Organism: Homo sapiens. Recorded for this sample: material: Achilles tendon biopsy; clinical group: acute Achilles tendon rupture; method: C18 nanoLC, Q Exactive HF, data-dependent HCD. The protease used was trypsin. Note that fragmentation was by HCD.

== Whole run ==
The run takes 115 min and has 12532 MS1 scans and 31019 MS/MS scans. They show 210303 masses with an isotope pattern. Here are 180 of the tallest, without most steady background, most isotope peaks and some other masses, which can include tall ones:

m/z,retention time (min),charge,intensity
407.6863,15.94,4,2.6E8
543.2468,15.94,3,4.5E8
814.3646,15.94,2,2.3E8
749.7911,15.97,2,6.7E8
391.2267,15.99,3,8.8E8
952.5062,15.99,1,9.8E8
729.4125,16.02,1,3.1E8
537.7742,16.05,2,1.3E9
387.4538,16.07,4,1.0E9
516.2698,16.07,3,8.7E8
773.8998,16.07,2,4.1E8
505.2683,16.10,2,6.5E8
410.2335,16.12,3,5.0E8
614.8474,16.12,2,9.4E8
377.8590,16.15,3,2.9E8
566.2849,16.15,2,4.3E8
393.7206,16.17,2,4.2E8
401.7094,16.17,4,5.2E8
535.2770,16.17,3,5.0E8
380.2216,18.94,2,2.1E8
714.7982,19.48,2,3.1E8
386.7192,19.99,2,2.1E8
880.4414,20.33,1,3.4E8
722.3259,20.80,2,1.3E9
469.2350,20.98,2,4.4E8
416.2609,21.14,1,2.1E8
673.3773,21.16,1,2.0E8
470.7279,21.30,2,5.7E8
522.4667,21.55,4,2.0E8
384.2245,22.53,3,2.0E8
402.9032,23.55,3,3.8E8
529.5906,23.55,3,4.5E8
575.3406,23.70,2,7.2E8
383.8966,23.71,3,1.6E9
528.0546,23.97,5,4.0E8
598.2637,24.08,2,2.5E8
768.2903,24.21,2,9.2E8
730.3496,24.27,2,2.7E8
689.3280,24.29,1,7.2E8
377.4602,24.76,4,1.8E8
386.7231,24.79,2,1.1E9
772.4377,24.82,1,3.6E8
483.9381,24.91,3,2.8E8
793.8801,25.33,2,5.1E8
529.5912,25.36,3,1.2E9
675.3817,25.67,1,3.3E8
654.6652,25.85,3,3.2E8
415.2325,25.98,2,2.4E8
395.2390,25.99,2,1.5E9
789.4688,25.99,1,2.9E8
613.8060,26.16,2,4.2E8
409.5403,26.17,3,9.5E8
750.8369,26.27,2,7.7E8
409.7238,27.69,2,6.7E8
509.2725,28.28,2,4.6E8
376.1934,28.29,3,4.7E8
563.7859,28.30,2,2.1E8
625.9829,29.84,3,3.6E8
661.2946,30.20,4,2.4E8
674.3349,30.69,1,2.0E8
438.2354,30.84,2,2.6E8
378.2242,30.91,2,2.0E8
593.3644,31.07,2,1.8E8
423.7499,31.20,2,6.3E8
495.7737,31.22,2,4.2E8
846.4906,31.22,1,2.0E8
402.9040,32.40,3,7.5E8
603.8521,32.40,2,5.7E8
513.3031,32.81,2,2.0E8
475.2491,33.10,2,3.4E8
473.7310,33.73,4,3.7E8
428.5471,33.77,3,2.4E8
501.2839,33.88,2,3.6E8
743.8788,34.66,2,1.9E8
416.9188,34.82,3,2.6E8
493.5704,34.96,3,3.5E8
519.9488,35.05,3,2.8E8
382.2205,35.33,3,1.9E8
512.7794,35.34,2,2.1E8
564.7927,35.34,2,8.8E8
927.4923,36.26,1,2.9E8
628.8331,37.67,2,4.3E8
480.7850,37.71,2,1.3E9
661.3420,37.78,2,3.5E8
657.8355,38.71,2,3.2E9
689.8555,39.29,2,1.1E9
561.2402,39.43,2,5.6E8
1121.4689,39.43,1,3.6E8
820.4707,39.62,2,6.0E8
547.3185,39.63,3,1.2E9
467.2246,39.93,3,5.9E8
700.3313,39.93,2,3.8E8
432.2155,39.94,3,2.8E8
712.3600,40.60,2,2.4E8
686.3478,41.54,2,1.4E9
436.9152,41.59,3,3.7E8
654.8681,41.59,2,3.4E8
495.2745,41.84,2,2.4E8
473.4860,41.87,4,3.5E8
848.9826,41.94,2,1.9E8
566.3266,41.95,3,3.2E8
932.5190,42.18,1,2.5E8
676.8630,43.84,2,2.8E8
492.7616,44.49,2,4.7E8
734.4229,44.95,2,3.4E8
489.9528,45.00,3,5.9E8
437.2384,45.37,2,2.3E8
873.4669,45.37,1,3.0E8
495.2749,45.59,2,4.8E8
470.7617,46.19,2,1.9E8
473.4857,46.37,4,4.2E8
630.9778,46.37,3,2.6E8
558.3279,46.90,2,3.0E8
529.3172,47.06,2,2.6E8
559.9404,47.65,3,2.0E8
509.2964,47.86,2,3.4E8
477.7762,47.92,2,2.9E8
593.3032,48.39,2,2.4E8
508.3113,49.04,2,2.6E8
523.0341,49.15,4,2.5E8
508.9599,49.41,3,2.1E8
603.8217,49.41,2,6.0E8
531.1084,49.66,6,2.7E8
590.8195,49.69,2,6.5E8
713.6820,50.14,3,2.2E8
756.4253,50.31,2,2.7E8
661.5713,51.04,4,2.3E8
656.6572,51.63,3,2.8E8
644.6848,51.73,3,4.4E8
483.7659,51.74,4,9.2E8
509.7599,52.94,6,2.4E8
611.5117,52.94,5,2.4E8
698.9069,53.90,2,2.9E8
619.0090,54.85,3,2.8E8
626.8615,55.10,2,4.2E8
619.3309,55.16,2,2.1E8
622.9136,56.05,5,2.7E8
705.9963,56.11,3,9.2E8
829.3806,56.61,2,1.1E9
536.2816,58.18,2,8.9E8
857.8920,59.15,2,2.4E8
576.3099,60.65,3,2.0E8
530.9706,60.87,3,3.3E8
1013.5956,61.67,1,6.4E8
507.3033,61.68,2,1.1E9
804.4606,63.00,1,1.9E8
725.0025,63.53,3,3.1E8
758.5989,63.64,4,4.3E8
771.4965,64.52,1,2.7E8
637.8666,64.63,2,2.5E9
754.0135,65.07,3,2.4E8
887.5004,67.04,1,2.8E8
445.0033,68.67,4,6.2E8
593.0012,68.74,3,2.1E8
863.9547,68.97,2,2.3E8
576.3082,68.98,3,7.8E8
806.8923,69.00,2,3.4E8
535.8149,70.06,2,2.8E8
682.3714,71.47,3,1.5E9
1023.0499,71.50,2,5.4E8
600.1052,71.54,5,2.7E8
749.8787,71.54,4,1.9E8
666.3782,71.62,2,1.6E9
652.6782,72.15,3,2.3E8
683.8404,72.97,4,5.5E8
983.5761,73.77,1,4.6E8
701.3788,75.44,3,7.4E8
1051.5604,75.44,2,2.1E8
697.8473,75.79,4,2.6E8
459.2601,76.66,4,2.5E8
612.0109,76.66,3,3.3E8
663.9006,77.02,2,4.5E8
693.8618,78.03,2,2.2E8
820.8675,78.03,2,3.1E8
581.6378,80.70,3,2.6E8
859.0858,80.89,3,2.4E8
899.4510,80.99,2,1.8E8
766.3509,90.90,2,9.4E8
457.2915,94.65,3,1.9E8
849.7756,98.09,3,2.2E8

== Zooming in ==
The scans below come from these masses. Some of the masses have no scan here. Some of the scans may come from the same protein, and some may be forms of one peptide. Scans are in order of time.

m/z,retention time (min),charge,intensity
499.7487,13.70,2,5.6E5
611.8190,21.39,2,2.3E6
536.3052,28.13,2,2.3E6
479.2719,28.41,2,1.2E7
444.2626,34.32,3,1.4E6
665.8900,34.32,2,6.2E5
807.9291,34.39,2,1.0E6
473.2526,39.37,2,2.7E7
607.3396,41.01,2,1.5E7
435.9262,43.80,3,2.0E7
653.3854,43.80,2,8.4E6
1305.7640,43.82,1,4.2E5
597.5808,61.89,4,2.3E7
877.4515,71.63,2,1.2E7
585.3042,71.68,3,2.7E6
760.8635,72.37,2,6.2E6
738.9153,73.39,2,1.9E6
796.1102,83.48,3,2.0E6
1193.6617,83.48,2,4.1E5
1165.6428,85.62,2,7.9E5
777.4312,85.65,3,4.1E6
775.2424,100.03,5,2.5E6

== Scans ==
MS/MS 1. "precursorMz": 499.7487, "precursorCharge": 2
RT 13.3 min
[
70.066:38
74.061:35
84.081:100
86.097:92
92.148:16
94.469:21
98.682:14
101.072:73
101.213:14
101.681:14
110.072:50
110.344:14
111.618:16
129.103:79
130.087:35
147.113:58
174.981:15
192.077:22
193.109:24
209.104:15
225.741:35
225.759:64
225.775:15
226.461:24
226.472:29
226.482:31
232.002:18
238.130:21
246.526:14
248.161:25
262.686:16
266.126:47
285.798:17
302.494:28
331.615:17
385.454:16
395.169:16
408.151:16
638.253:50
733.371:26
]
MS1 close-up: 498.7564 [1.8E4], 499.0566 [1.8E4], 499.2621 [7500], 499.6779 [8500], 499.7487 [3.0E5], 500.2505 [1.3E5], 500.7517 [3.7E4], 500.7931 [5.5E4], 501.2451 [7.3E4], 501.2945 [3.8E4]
Candidate: [+57.0215]-AHENEITK
Confidence: low, 50%
Alternative assignments: AH[+57.0215]ENEITK [very low, 15%]; something unlisted [very low, 35%]
Localization is not certain.
From: Decorin (DCN, P07585), if the peptide is right
Identified fragments (first sequence): 74.06 immonium T, 84.08 immonium K-NH3, 86.10 immonium L/I, 101.07 a1, 110.07 immonium H, 129.10 y1-H2O, 130.09 y1-NH3, 147.11 y1, 238.13 a2, 248.16 y2, 266.13 b2, 395.17 b3, 638.25 b5, 733.37 y6

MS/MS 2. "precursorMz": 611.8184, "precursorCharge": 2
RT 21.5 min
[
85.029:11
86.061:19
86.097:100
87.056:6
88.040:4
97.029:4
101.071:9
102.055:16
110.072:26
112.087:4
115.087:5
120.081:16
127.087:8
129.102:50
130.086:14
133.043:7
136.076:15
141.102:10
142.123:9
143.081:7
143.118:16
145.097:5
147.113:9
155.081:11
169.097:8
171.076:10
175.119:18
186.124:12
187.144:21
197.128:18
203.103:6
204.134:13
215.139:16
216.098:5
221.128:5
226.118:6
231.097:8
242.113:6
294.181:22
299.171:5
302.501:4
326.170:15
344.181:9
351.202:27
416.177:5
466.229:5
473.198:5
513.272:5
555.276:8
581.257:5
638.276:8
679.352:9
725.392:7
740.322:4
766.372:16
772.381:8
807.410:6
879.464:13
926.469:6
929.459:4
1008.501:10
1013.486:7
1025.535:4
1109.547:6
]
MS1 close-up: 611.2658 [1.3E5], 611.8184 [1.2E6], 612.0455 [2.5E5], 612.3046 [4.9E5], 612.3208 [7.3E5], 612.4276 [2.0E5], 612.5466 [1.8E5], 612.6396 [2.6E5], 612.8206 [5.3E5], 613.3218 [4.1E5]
Candidate: ITEIK[+57.0215]DGDFK
Confidence: low, 45%
Alternative assignments: ITEIKD[+57.0215]GDFK [very low, 20%]; ITEIKDGD[+57.0215]FK [very low, 5%]; something unlisted [very low, 30%]
Localization is not certain.
From: Decorin (DCN, P07585), if the peptide is right
Identified fragments (first sequence): 86.10 immonium L/I, 88.04 immonium D, 102.06 immonium E, 120.08 immonium F, 129.10 y1-H2O, 130.09 y1-NH3, 147.11 y1, 187.14 a2, 197.13 b2-H2O, 203.10 int(TE-CO), 215.14 b2, 231.10 int(TE), 294.18 y2, 326.17 b3-H2O, 344.18 b3, 466.23 y4, 473.20 int(K[+57.0215]DGD), 555.28 y9 2+, 581.26 y5, 766.37 y6, 879.46 y7, 929.46 b8, 1008.50 y8, 1109.55 y9

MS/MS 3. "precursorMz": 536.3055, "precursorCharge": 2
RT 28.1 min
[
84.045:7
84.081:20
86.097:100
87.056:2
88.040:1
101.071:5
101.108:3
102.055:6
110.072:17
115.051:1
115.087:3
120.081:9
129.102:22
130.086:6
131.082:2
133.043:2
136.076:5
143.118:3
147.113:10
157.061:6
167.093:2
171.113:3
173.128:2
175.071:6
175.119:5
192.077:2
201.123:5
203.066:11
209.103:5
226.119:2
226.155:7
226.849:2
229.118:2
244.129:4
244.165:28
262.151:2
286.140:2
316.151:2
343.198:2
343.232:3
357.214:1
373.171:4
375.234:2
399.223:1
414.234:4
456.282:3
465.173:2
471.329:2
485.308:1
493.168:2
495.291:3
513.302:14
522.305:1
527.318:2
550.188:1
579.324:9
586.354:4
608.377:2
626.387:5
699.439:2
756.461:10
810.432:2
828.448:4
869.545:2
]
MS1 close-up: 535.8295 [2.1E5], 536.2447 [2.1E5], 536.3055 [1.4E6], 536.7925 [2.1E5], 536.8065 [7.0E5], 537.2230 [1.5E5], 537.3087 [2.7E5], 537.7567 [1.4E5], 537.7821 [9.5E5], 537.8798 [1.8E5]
Candidate: SDLGLDKVPK
Confidence: high, 99%
From: Decorin (DCN, P07585)
Identified fragments: 84.08 immonium K-NH3, 86.10 immonium L/I, 88.04 immonium D, 101.11 immonium K, 129.10 y1-H2O, 130.09 y1-NH3, 143.12 int(LG-CO), 147.11 y1, 171.11 int(LG), 175.07 a2, 201.12 int(DL-CO), 203.07 b2, 226.16 y2-H2O, 229.12 int(DL), 244.13 int(DK), 244.17 y2, 286.14 int(DLG), 316.15 b3, 343.20 int(DKV), 343.23 y3, 357.21 int(LDK), 373.17 b4, 399.22 int(DLGL), 414.23 int(GLDK), 456.28 int(LDKV), 471.33 y4, 586.35 y5, 699.44 y6, 756.46 y7, 810.43 b8-H2O, 828.45 b8, 869.55 y8

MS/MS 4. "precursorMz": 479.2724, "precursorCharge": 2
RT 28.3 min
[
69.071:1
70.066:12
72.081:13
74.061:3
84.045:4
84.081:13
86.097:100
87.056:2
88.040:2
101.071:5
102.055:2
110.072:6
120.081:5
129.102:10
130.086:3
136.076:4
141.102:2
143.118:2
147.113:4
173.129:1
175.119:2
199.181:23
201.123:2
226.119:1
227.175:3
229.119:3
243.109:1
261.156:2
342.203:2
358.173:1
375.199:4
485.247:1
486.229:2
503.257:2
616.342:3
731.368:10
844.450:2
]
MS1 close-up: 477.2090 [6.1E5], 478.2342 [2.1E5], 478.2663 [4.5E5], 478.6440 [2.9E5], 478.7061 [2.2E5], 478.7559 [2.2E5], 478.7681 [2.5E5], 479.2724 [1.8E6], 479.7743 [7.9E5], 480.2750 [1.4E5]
Candidate: LLDLQNNK
Confidence: high, 99%
From: Decorin (DCN, P07585) (or a close relative)
Identified fragments: 84.05 immonium Q-NH3, 84.08 immonium K-NH3, 86.10 immonium L/I, 87.06 immonium N, 88.04 immonium D, 101.07 immonium Q, 129.10 y1-H2O, 130.09 y1-NH3, 147.11 y1, 199.18 a2, 201.12 int(LD-CO), 227.18 b2, 229.12 int(LD), 243.11 int(QN), 261.16 y2, 342.20 b3, 358.17 y3-NH3, 375.20 y3, 485.25 y4-H2O, 486.23 y4-NH3, 503.26 y4, 616.34 y5, 731.37 y6, 844.45 y7

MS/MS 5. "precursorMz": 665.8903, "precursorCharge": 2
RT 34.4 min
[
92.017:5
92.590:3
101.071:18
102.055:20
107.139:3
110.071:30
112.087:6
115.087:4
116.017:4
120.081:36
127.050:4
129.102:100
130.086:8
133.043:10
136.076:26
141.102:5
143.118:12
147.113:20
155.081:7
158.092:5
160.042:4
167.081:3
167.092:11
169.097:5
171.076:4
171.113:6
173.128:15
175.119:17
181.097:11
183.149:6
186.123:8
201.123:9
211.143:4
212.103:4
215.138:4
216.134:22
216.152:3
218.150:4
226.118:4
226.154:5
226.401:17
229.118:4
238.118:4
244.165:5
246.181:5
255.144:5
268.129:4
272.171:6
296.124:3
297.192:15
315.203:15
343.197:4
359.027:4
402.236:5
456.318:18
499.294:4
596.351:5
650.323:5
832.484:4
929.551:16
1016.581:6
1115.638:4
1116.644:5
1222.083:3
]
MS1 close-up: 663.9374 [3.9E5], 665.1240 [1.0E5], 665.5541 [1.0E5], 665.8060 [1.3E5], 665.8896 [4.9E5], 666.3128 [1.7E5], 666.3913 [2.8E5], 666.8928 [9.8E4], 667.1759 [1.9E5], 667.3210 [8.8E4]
Candidate: SKVSPGAFTPLVK
Confidence: high, 99%
From: Decorin (DCN, P07585)
Identified fragments: 120.08 immonium F, 129.10 y1-H2O, 130.09 y1-NH3, 147.11 y1, 216.13 b2, 226.12 int(PGA), 246.18 y2, 297.19 b3-H2O, 315.20 b3, 402.24 b4, 456.32 y4, 499.29 b5, 832.48 y8, 929.55 y9, 1016.58 y10, 1115.64 y11, 1116.64 y11 M+1

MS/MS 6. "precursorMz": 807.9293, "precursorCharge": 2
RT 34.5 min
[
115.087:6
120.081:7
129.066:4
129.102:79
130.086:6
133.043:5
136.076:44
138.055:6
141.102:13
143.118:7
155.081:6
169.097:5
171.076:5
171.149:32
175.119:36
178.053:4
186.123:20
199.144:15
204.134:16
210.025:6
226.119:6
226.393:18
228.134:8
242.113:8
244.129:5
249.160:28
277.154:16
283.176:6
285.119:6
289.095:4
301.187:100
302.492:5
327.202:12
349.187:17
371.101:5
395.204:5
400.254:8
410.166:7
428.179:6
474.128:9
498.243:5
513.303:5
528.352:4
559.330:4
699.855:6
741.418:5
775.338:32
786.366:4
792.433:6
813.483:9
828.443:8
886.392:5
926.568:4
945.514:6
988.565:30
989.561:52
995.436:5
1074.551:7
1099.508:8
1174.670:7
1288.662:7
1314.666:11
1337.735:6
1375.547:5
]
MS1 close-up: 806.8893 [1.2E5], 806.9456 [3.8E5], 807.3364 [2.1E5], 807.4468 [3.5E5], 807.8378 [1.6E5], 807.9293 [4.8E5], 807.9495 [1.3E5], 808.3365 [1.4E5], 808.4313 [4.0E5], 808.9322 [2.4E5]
Candidate: none found

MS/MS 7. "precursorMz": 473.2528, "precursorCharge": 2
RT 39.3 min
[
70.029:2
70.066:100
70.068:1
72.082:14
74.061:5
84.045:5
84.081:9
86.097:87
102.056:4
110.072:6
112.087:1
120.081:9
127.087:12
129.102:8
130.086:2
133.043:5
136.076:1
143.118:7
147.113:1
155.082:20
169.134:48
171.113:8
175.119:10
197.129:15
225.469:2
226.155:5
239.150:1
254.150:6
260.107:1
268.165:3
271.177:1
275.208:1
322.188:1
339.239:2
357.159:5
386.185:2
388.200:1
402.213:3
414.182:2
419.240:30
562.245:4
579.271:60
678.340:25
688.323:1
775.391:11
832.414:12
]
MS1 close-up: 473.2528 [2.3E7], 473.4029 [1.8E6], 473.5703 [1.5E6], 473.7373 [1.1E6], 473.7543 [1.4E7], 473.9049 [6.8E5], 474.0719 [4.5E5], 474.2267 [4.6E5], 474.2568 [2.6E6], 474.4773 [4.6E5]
Candidate: LGPVC[+57.0215]PFR
Confidence: high, 99%
From: Decorin (DCN, P07585)
Identified fragments: 70.07 immonium P, 72.08 immonium V, 86.10 immonium L/I, 112.09 immonium R-NH3, 120.08 immonium F, 127.09 int(GP-CO), 133.04 immonium C(cam), 143.12 a2, 155.08 int(GP), 169.13 int(PV-CO), 171.11 b2, 175.12 y1, 197.13 int(PV), 254.15 int(GPV), 260.11 int(VC[+57.0215]), 268.17 b3, 322.19 y2, 357.16 int(PVC[+57.0215]), 388.20 y6 2+, 402.21 y3-NH3, 414.18 int(GPVC[+57.0215]), 419.24 y3, 562.25 y4-NH3, 579.27 y4, 678.34 y5, 775.39 y6, 832.41 y7

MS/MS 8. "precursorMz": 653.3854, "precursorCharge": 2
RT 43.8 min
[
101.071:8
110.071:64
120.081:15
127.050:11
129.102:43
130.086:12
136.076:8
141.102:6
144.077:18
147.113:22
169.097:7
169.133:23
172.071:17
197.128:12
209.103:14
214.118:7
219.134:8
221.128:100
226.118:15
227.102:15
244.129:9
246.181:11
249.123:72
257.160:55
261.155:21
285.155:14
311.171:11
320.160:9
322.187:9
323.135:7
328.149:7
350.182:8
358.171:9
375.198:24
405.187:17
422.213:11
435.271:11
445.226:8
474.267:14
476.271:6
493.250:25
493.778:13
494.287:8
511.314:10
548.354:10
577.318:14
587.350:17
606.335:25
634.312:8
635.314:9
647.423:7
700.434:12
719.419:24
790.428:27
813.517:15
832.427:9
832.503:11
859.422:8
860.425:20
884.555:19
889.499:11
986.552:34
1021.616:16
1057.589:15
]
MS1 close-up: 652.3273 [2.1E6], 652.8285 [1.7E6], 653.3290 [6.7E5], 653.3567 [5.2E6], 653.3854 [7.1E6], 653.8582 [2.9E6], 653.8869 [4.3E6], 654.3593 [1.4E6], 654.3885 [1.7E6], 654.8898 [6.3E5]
Candidate: [+57.0215]-NLHALILVNNK
Confidence: fairly high, 90%
From: Decorin (DCN, P07585)
Identified fragments: 110.07 immonium H, 129.10 y1-H2O, 130.09 y1-NH3, 144.08 a1, 147.11 y1, 172.07 b1, 209.10 int(HA), 214.12 int(VN), 244.13 y2-NH3, 257.16 a2, 261.16 y2, 285.16 b2, 322.19 int(LHA), 358.17 y3-NH3, 375.20 y3, 405.19 b3-NH3, 422.21 b3, 435.27 int(LHAL), 474.27 y4, 493.25 b4, 511.31 y9 2+, 587.35 y5, 606.34 b5, 700.43 y6, 719.42 b6, 813.52 y7, 832.50 b7, 884.56 y8, 1021.62 y9

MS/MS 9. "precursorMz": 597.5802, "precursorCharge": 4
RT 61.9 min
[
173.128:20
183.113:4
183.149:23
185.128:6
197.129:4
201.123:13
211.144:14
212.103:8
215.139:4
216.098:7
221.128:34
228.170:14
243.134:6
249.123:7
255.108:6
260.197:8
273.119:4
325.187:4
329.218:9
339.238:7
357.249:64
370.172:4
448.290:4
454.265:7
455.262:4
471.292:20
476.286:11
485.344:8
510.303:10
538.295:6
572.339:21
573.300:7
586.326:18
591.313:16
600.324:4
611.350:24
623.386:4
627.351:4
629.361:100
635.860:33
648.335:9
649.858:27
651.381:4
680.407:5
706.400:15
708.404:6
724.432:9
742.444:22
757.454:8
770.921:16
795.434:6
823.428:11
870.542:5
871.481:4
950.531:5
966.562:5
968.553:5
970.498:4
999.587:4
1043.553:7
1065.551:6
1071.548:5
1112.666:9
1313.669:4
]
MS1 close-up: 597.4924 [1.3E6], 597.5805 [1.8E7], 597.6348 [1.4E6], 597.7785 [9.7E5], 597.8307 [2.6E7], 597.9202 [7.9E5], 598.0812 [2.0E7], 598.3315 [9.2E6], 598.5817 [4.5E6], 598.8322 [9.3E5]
Candidate: unknown

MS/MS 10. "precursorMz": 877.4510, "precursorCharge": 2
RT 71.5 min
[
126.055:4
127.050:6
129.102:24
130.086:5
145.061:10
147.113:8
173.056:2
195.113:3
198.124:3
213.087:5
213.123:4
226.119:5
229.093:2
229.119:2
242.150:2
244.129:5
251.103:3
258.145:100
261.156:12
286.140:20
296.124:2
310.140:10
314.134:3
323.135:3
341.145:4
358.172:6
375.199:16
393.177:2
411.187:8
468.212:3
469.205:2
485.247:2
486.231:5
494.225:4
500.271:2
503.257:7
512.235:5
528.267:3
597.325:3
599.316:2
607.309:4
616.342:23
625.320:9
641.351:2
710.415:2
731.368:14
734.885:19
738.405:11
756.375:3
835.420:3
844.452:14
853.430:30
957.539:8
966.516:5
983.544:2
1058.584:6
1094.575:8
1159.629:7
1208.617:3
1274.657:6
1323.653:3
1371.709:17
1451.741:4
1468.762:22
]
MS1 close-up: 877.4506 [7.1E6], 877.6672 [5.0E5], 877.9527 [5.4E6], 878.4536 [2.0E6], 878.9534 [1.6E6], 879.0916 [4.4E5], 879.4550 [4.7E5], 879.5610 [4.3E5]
Compared with scan 4, the neutral mass is about 796.36 Da heavier. Recurring here: that scan's y1, y2, y3, y4, y5, y6 and y7.
Candidate: [+57.0215]-DLPPDTTLLDLQNNK
Confidence: medium, 80%
Alternative assignments: D[+57.0215]LPPDTTLLDLQNNK [very low, 10%]
Localization is not certain.
From: Decorin (DCN, P07585)
Identified fragments (first sequence): 129.10 y1-H2O, 130.09 y1-NH3, 145.06 a1, 147.11 y1, 173.06 b1, 195.11 int(PP), 213.09 int(PD), 229.09 int(NN), 229.12 int(LD), 242.15 int(LQ), 244.13 y2-NH3, 258.15 a2, 261.16 y2, 286.14 b2, 296.12 int(PDT-H2O), 310.14 int(PPD), 314.13 int(PDT), 358.17 y3-NH3, 375.20 y3, 411.19 int(PPDT), 485.25 y4-H2O, 486.23 y4-NH3, 503.26 y4, 512.24 int(PPDTT), 528.27 int(PDTTL), 599.32 y5-NH3, 616.34 y5, 625.32 int(PPDTTL), 641.35 int(PDTTLL), 731.37 y6, 734.89 y13 2+, 844.45 y7, 957.54 y8, 1058.58 y9, 1159.63 y10, 1274.66 y11, 1371.71 y12, 1451.74 y13-NH3, 1468.76 y13

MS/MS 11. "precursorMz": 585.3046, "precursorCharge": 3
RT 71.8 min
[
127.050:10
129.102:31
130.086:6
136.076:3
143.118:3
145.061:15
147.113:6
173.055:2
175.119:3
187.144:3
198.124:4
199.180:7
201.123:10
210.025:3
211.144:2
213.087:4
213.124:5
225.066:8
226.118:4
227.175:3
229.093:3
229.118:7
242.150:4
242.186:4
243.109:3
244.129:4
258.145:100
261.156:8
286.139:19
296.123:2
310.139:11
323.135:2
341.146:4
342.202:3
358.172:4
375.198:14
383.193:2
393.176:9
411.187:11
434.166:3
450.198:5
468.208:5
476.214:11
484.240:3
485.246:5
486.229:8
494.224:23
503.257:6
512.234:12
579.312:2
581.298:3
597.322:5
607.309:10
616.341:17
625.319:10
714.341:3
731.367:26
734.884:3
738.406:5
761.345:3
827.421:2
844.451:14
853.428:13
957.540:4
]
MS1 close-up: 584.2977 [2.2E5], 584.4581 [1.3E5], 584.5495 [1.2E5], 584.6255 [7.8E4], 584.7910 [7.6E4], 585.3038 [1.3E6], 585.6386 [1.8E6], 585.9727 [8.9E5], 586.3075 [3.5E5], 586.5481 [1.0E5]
Compared with scan 4, the neutral mass is about 796.36 Da heavier. Recurring here: that scan's y1, y2, y3, y4, y5, y6 and y7.
Candidate: [+57.0215]-DLPPDTTLLDLQNNK
Confidence: fairly high, 85%
Alternative assignments: D[+57.0215]LPPDTTLLDLQNNK [very low, 5%]
Localization is not certain.
From: Decorin (DCN, P07585)
Identified fragments (first sequence): 129.10 y1-H2O, 130.09 y1-NH3, 145.06 a1, 147.11 y1, 173.06 b1, 199.18 int(LL-CO), 201.12 int(LD-CO), 211.14 int(LP), 213.09 int(PD), 227.18 int(LL), 229.09 int(NN), 229.12 int(LD), 242.15 int(LQ), 243.11 int(QN), 244.13 y2-NH3, 258.15 a2, 261.16 y2, 286.14 b2, 310.14 int(PPD), 342.20 int(LLD), 358.17 y3-NH3, 375.20 y3, 383.19 b3, 411.19 int(PPDT), 485.25 y4-H2O, 486.23 y4-NH3, 503.26 y4, 512.23 int(PPDTT), 616.34 y5, 625.32 int(PPDTTL), 714.34 y6-NH3, 731.37 y6, 734.88 y13 2+, 827.42 y7-NH3, 844.45 y7, 957.54 y8

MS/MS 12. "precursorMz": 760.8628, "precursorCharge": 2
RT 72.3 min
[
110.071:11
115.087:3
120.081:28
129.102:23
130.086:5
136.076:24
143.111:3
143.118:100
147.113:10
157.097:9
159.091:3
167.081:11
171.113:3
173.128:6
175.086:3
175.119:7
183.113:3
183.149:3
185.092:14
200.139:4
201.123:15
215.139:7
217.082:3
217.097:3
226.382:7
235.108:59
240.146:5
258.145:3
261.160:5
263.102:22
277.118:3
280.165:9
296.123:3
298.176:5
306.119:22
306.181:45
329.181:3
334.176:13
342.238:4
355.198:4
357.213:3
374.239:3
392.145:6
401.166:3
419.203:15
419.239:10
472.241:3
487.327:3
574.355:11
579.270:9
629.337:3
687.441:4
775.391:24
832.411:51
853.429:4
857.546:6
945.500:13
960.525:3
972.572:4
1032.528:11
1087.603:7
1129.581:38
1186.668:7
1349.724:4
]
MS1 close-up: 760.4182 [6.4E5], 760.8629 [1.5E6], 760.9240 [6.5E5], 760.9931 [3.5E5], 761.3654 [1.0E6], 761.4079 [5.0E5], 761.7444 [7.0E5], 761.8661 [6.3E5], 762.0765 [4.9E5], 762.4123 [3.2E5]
Against scan 7, the neutral mass is about 575.22 Da heavier. The peaks in common include scan 7's y1, y3, y4, y6 and y7.
Candidate: DFEPSLGPVC[+57.0215]PFR
Confidence: high, 99%
From: Decorin (DCN, P07585)
Identified fragments: 120.08 immonium F, 175.12 y1, 235.11 a2, 258.15 int(SLG), 263.10 b2, 280.17 int(PSL-H2O), 298.18 int(PSL), 355.20 int(PSLG), 392.15 b3, 419.24 y3, 579.27 y4, 775.39 y6, 832.41 y7, 945.50 y8, 1032.53 y9, 1129.58 y10

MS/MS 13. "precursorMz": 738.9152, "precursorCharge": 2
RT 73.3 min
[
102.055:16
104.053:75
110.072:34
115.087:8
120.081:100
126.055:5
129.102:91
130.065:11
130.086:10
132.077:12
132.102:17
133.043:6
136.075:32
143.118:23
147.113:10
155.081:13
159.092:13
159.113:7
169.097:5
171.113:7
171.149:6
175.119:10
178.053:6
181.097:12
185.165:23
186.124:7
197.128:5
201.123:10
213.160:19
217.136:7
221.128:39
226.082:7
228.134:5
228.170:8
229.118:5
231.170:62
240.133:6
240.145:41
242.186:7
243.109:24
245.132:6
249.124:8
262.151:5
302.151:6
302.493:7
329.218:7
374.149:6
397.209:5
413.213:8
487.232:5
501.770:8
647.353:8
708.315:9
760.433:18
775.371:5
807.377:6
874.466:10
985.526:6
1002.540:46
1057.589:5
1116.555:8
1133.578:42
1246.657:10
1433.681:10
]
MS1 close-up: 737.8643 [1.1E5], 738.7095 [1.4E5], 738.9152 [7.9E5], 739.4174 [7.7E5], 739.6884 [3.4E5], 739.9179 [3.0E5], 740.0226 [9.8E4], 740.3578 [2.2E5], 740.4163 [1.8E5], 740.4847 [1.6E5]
Candidate: KVTFNGLNQMIVI
Confidence: high, 99%
From: Decorin (DCN, P07585)
Identified fragments: 104.05 immonium M, 120.08 immonium F, 132.10 y1, 143.12 int(GL-CO), 171.11 int(GL), 201.12 int(VT), 213.16 y2-H2O, 217.14 int(MI-CO), 221.13 int(TF-CO), 228.13 int(LN), 228.17 b2, 231.17 y2, 243.11 int(NQ), 245.13 int(MI), 249.12 int(TF), 329.22 b3, 374.15 int(NQM), 413.21 int(GLNQ), 487.23 int(LNQM), 501.77 b9 2+, 647.35 b6, 760.43 b7, 1002.54 b9, 1116.56 b10-NH3, 1133.58 b10, 1246.66 b11

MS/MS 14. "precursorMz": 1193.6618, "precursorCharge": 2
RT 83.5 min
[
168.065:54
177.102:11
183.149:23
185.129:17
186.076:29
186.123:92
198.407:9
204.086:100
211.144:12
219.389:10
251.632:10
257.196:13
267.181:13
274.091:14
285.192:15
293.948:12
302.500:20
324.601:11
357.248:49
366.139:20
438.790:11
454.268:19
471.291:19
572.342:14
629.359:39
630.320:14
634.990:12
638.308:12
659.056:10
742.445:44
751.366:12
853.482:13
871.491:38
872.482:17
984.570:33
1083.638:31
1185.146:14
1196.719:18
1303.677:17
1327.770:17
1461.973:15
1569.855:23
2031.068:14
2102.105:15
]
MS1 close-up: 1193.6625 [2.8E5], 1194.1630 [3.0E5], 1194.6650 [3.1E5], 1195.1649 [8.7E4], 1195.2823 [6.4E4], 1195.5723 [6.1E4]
Candidate: [+57.0215]-KVTFNGLNQMIVIELGTNPLK
Confidence: fairly high, 90%
From: Decorin (DCN, P07585)
Identified fragments: 183.15 int(PL-CO), 186.12 b1, 211.14 int(PL), 257.20 a2, 267.18 b2-H2O, 285.19 b2, 357.25 y3, 454.27 y4-NH3, 471.29 y4, 572.34 y5, 629.36 y6, 630.32 b5-NH3, 742.45 y7, 853.48 y8-H2O, 871.49 y8, 984.57 y9, 1083.64 y10, 1185.15 precursor-NH3 2+, 1196.72 y11, 1303.68 b11, 1327.77 y12, 1569.86 y14, 2102.11 y19

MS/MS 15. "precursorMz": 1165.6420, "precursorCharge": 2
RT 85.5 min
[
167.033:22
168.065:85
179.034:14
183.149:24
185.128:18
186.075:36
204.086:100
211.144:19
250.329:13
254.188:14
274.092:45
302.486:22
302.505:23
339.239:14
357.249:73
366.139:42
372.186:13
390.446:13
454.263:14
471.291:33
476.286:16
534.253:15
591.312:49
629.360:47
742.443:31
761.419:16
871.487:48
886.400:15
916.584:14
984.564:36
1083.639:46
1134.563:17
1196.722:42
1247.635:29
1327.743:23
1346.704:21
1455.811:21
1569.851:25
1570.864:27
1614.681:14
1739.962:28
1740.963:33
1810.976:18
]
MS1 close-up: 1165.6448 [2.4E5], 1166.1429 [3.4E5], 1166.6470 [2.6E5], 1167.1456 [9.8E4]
Compared with scan 14, the neutral mass is about 56.04 Da lighter. Shared peaks include scan 14's y6, y7, y8, y9, y10, y11, y12 and y14. Moved by the same mass: that scan's b11 to 1247.64.
Candidate: KVTFN[+0.9840]GLNQMIVIELGTNPLK
Confidence: high, 99%
From: Decorin (DCN, P07585)
Identified fragments: 211.14 b2-NH3, 339.24 y3-H2O, 357.25 y3, 454.26 y4-NH3, 471.29 y4, 476.29 b4, 591.31 b5, 629.36 y6, 742.44 y7, 761.42 b7, 871.49 y8, 984.56 y9, 1083.64 y10, 1134.56 b10, 1196.72 y11, 1247.64 b11, 1327.74 y12, 1346.70 b12, 1455.81 y13, 1569.85 y14, 1570.86 y14 M+1, 1739.96 y16, 1740.96 y16 M+1

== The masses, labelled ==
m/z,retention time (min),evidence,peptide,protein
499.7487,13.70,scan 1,[+57.0215]-AHENEITK (uncertain),"DCN, if the peptide is right"
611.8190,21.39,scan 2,ITEIK[+57.0215]DGDFK (only a guess),"DCN, if the peptide is right"
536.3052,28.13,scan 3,SDLGLDKVPK,DCN
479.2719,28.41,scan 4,LLDLQNNK,DCN (or a close relative)
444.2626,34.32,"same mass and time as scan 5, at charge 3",SKVSPGAFTPLVK,DCN
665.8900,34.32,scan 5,SKVSPGAFTPLVK,DCN
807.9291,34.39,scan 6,unassigned,-
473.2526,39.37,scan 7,LGPVC[+57.0215]PFR,DCN
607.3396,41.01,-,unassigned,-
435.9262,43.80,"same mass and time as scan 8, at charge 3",[+57.0215]-NLHALILVNNK,DCN
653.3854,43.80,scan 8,[+57.0215]-NLHALILVNNK,DCN
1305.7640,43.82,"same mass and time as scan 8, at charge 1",[+57.0215]-NLHALILVNNK,DCN
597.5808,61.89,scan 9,unassigned,-
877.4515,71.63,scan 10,[+57.0215]-DLPPDTTLLDLQNNK (site uncertain),DCN
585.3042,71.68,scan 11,[+57.0215]-DLPPDTTLLDLQNNK (site uncertain),DCN
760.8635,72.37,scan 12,DFEPSLGPVC[+57.0215]PFR,DCN
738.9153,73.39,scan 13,KVTFNGLNQMIVI,DCN
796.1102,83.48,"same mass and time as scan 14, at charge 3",[+57.0215]-KVTFNGLNQMIVIELGTNPLK,DCN
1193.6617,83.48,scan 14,[+57.0215]-KVTFNGLNQMIVIELGTNPLK,DCN
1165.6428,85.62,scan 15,KVTFN[+0.9840]GLNQMIVIELGTNPLK,DCN
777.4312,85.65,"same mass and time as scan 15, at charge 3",KVTFN[+0.9840]GLNQMIVIELGTNPLK,DCN
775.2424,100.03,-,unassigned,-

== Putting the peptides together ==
- Scans 3, 4, 5, 7, 8, 10, 11, 12, 13, 14 and 15: 9 peptides of Decorin (DCN, P07585). These scans cover residues 45-57, 68-92, 106-116, 118-130 and 167-187 of its 359 residues. 1 of the peptides could also come from a close relative. Scans 1 and 2 may belong here too.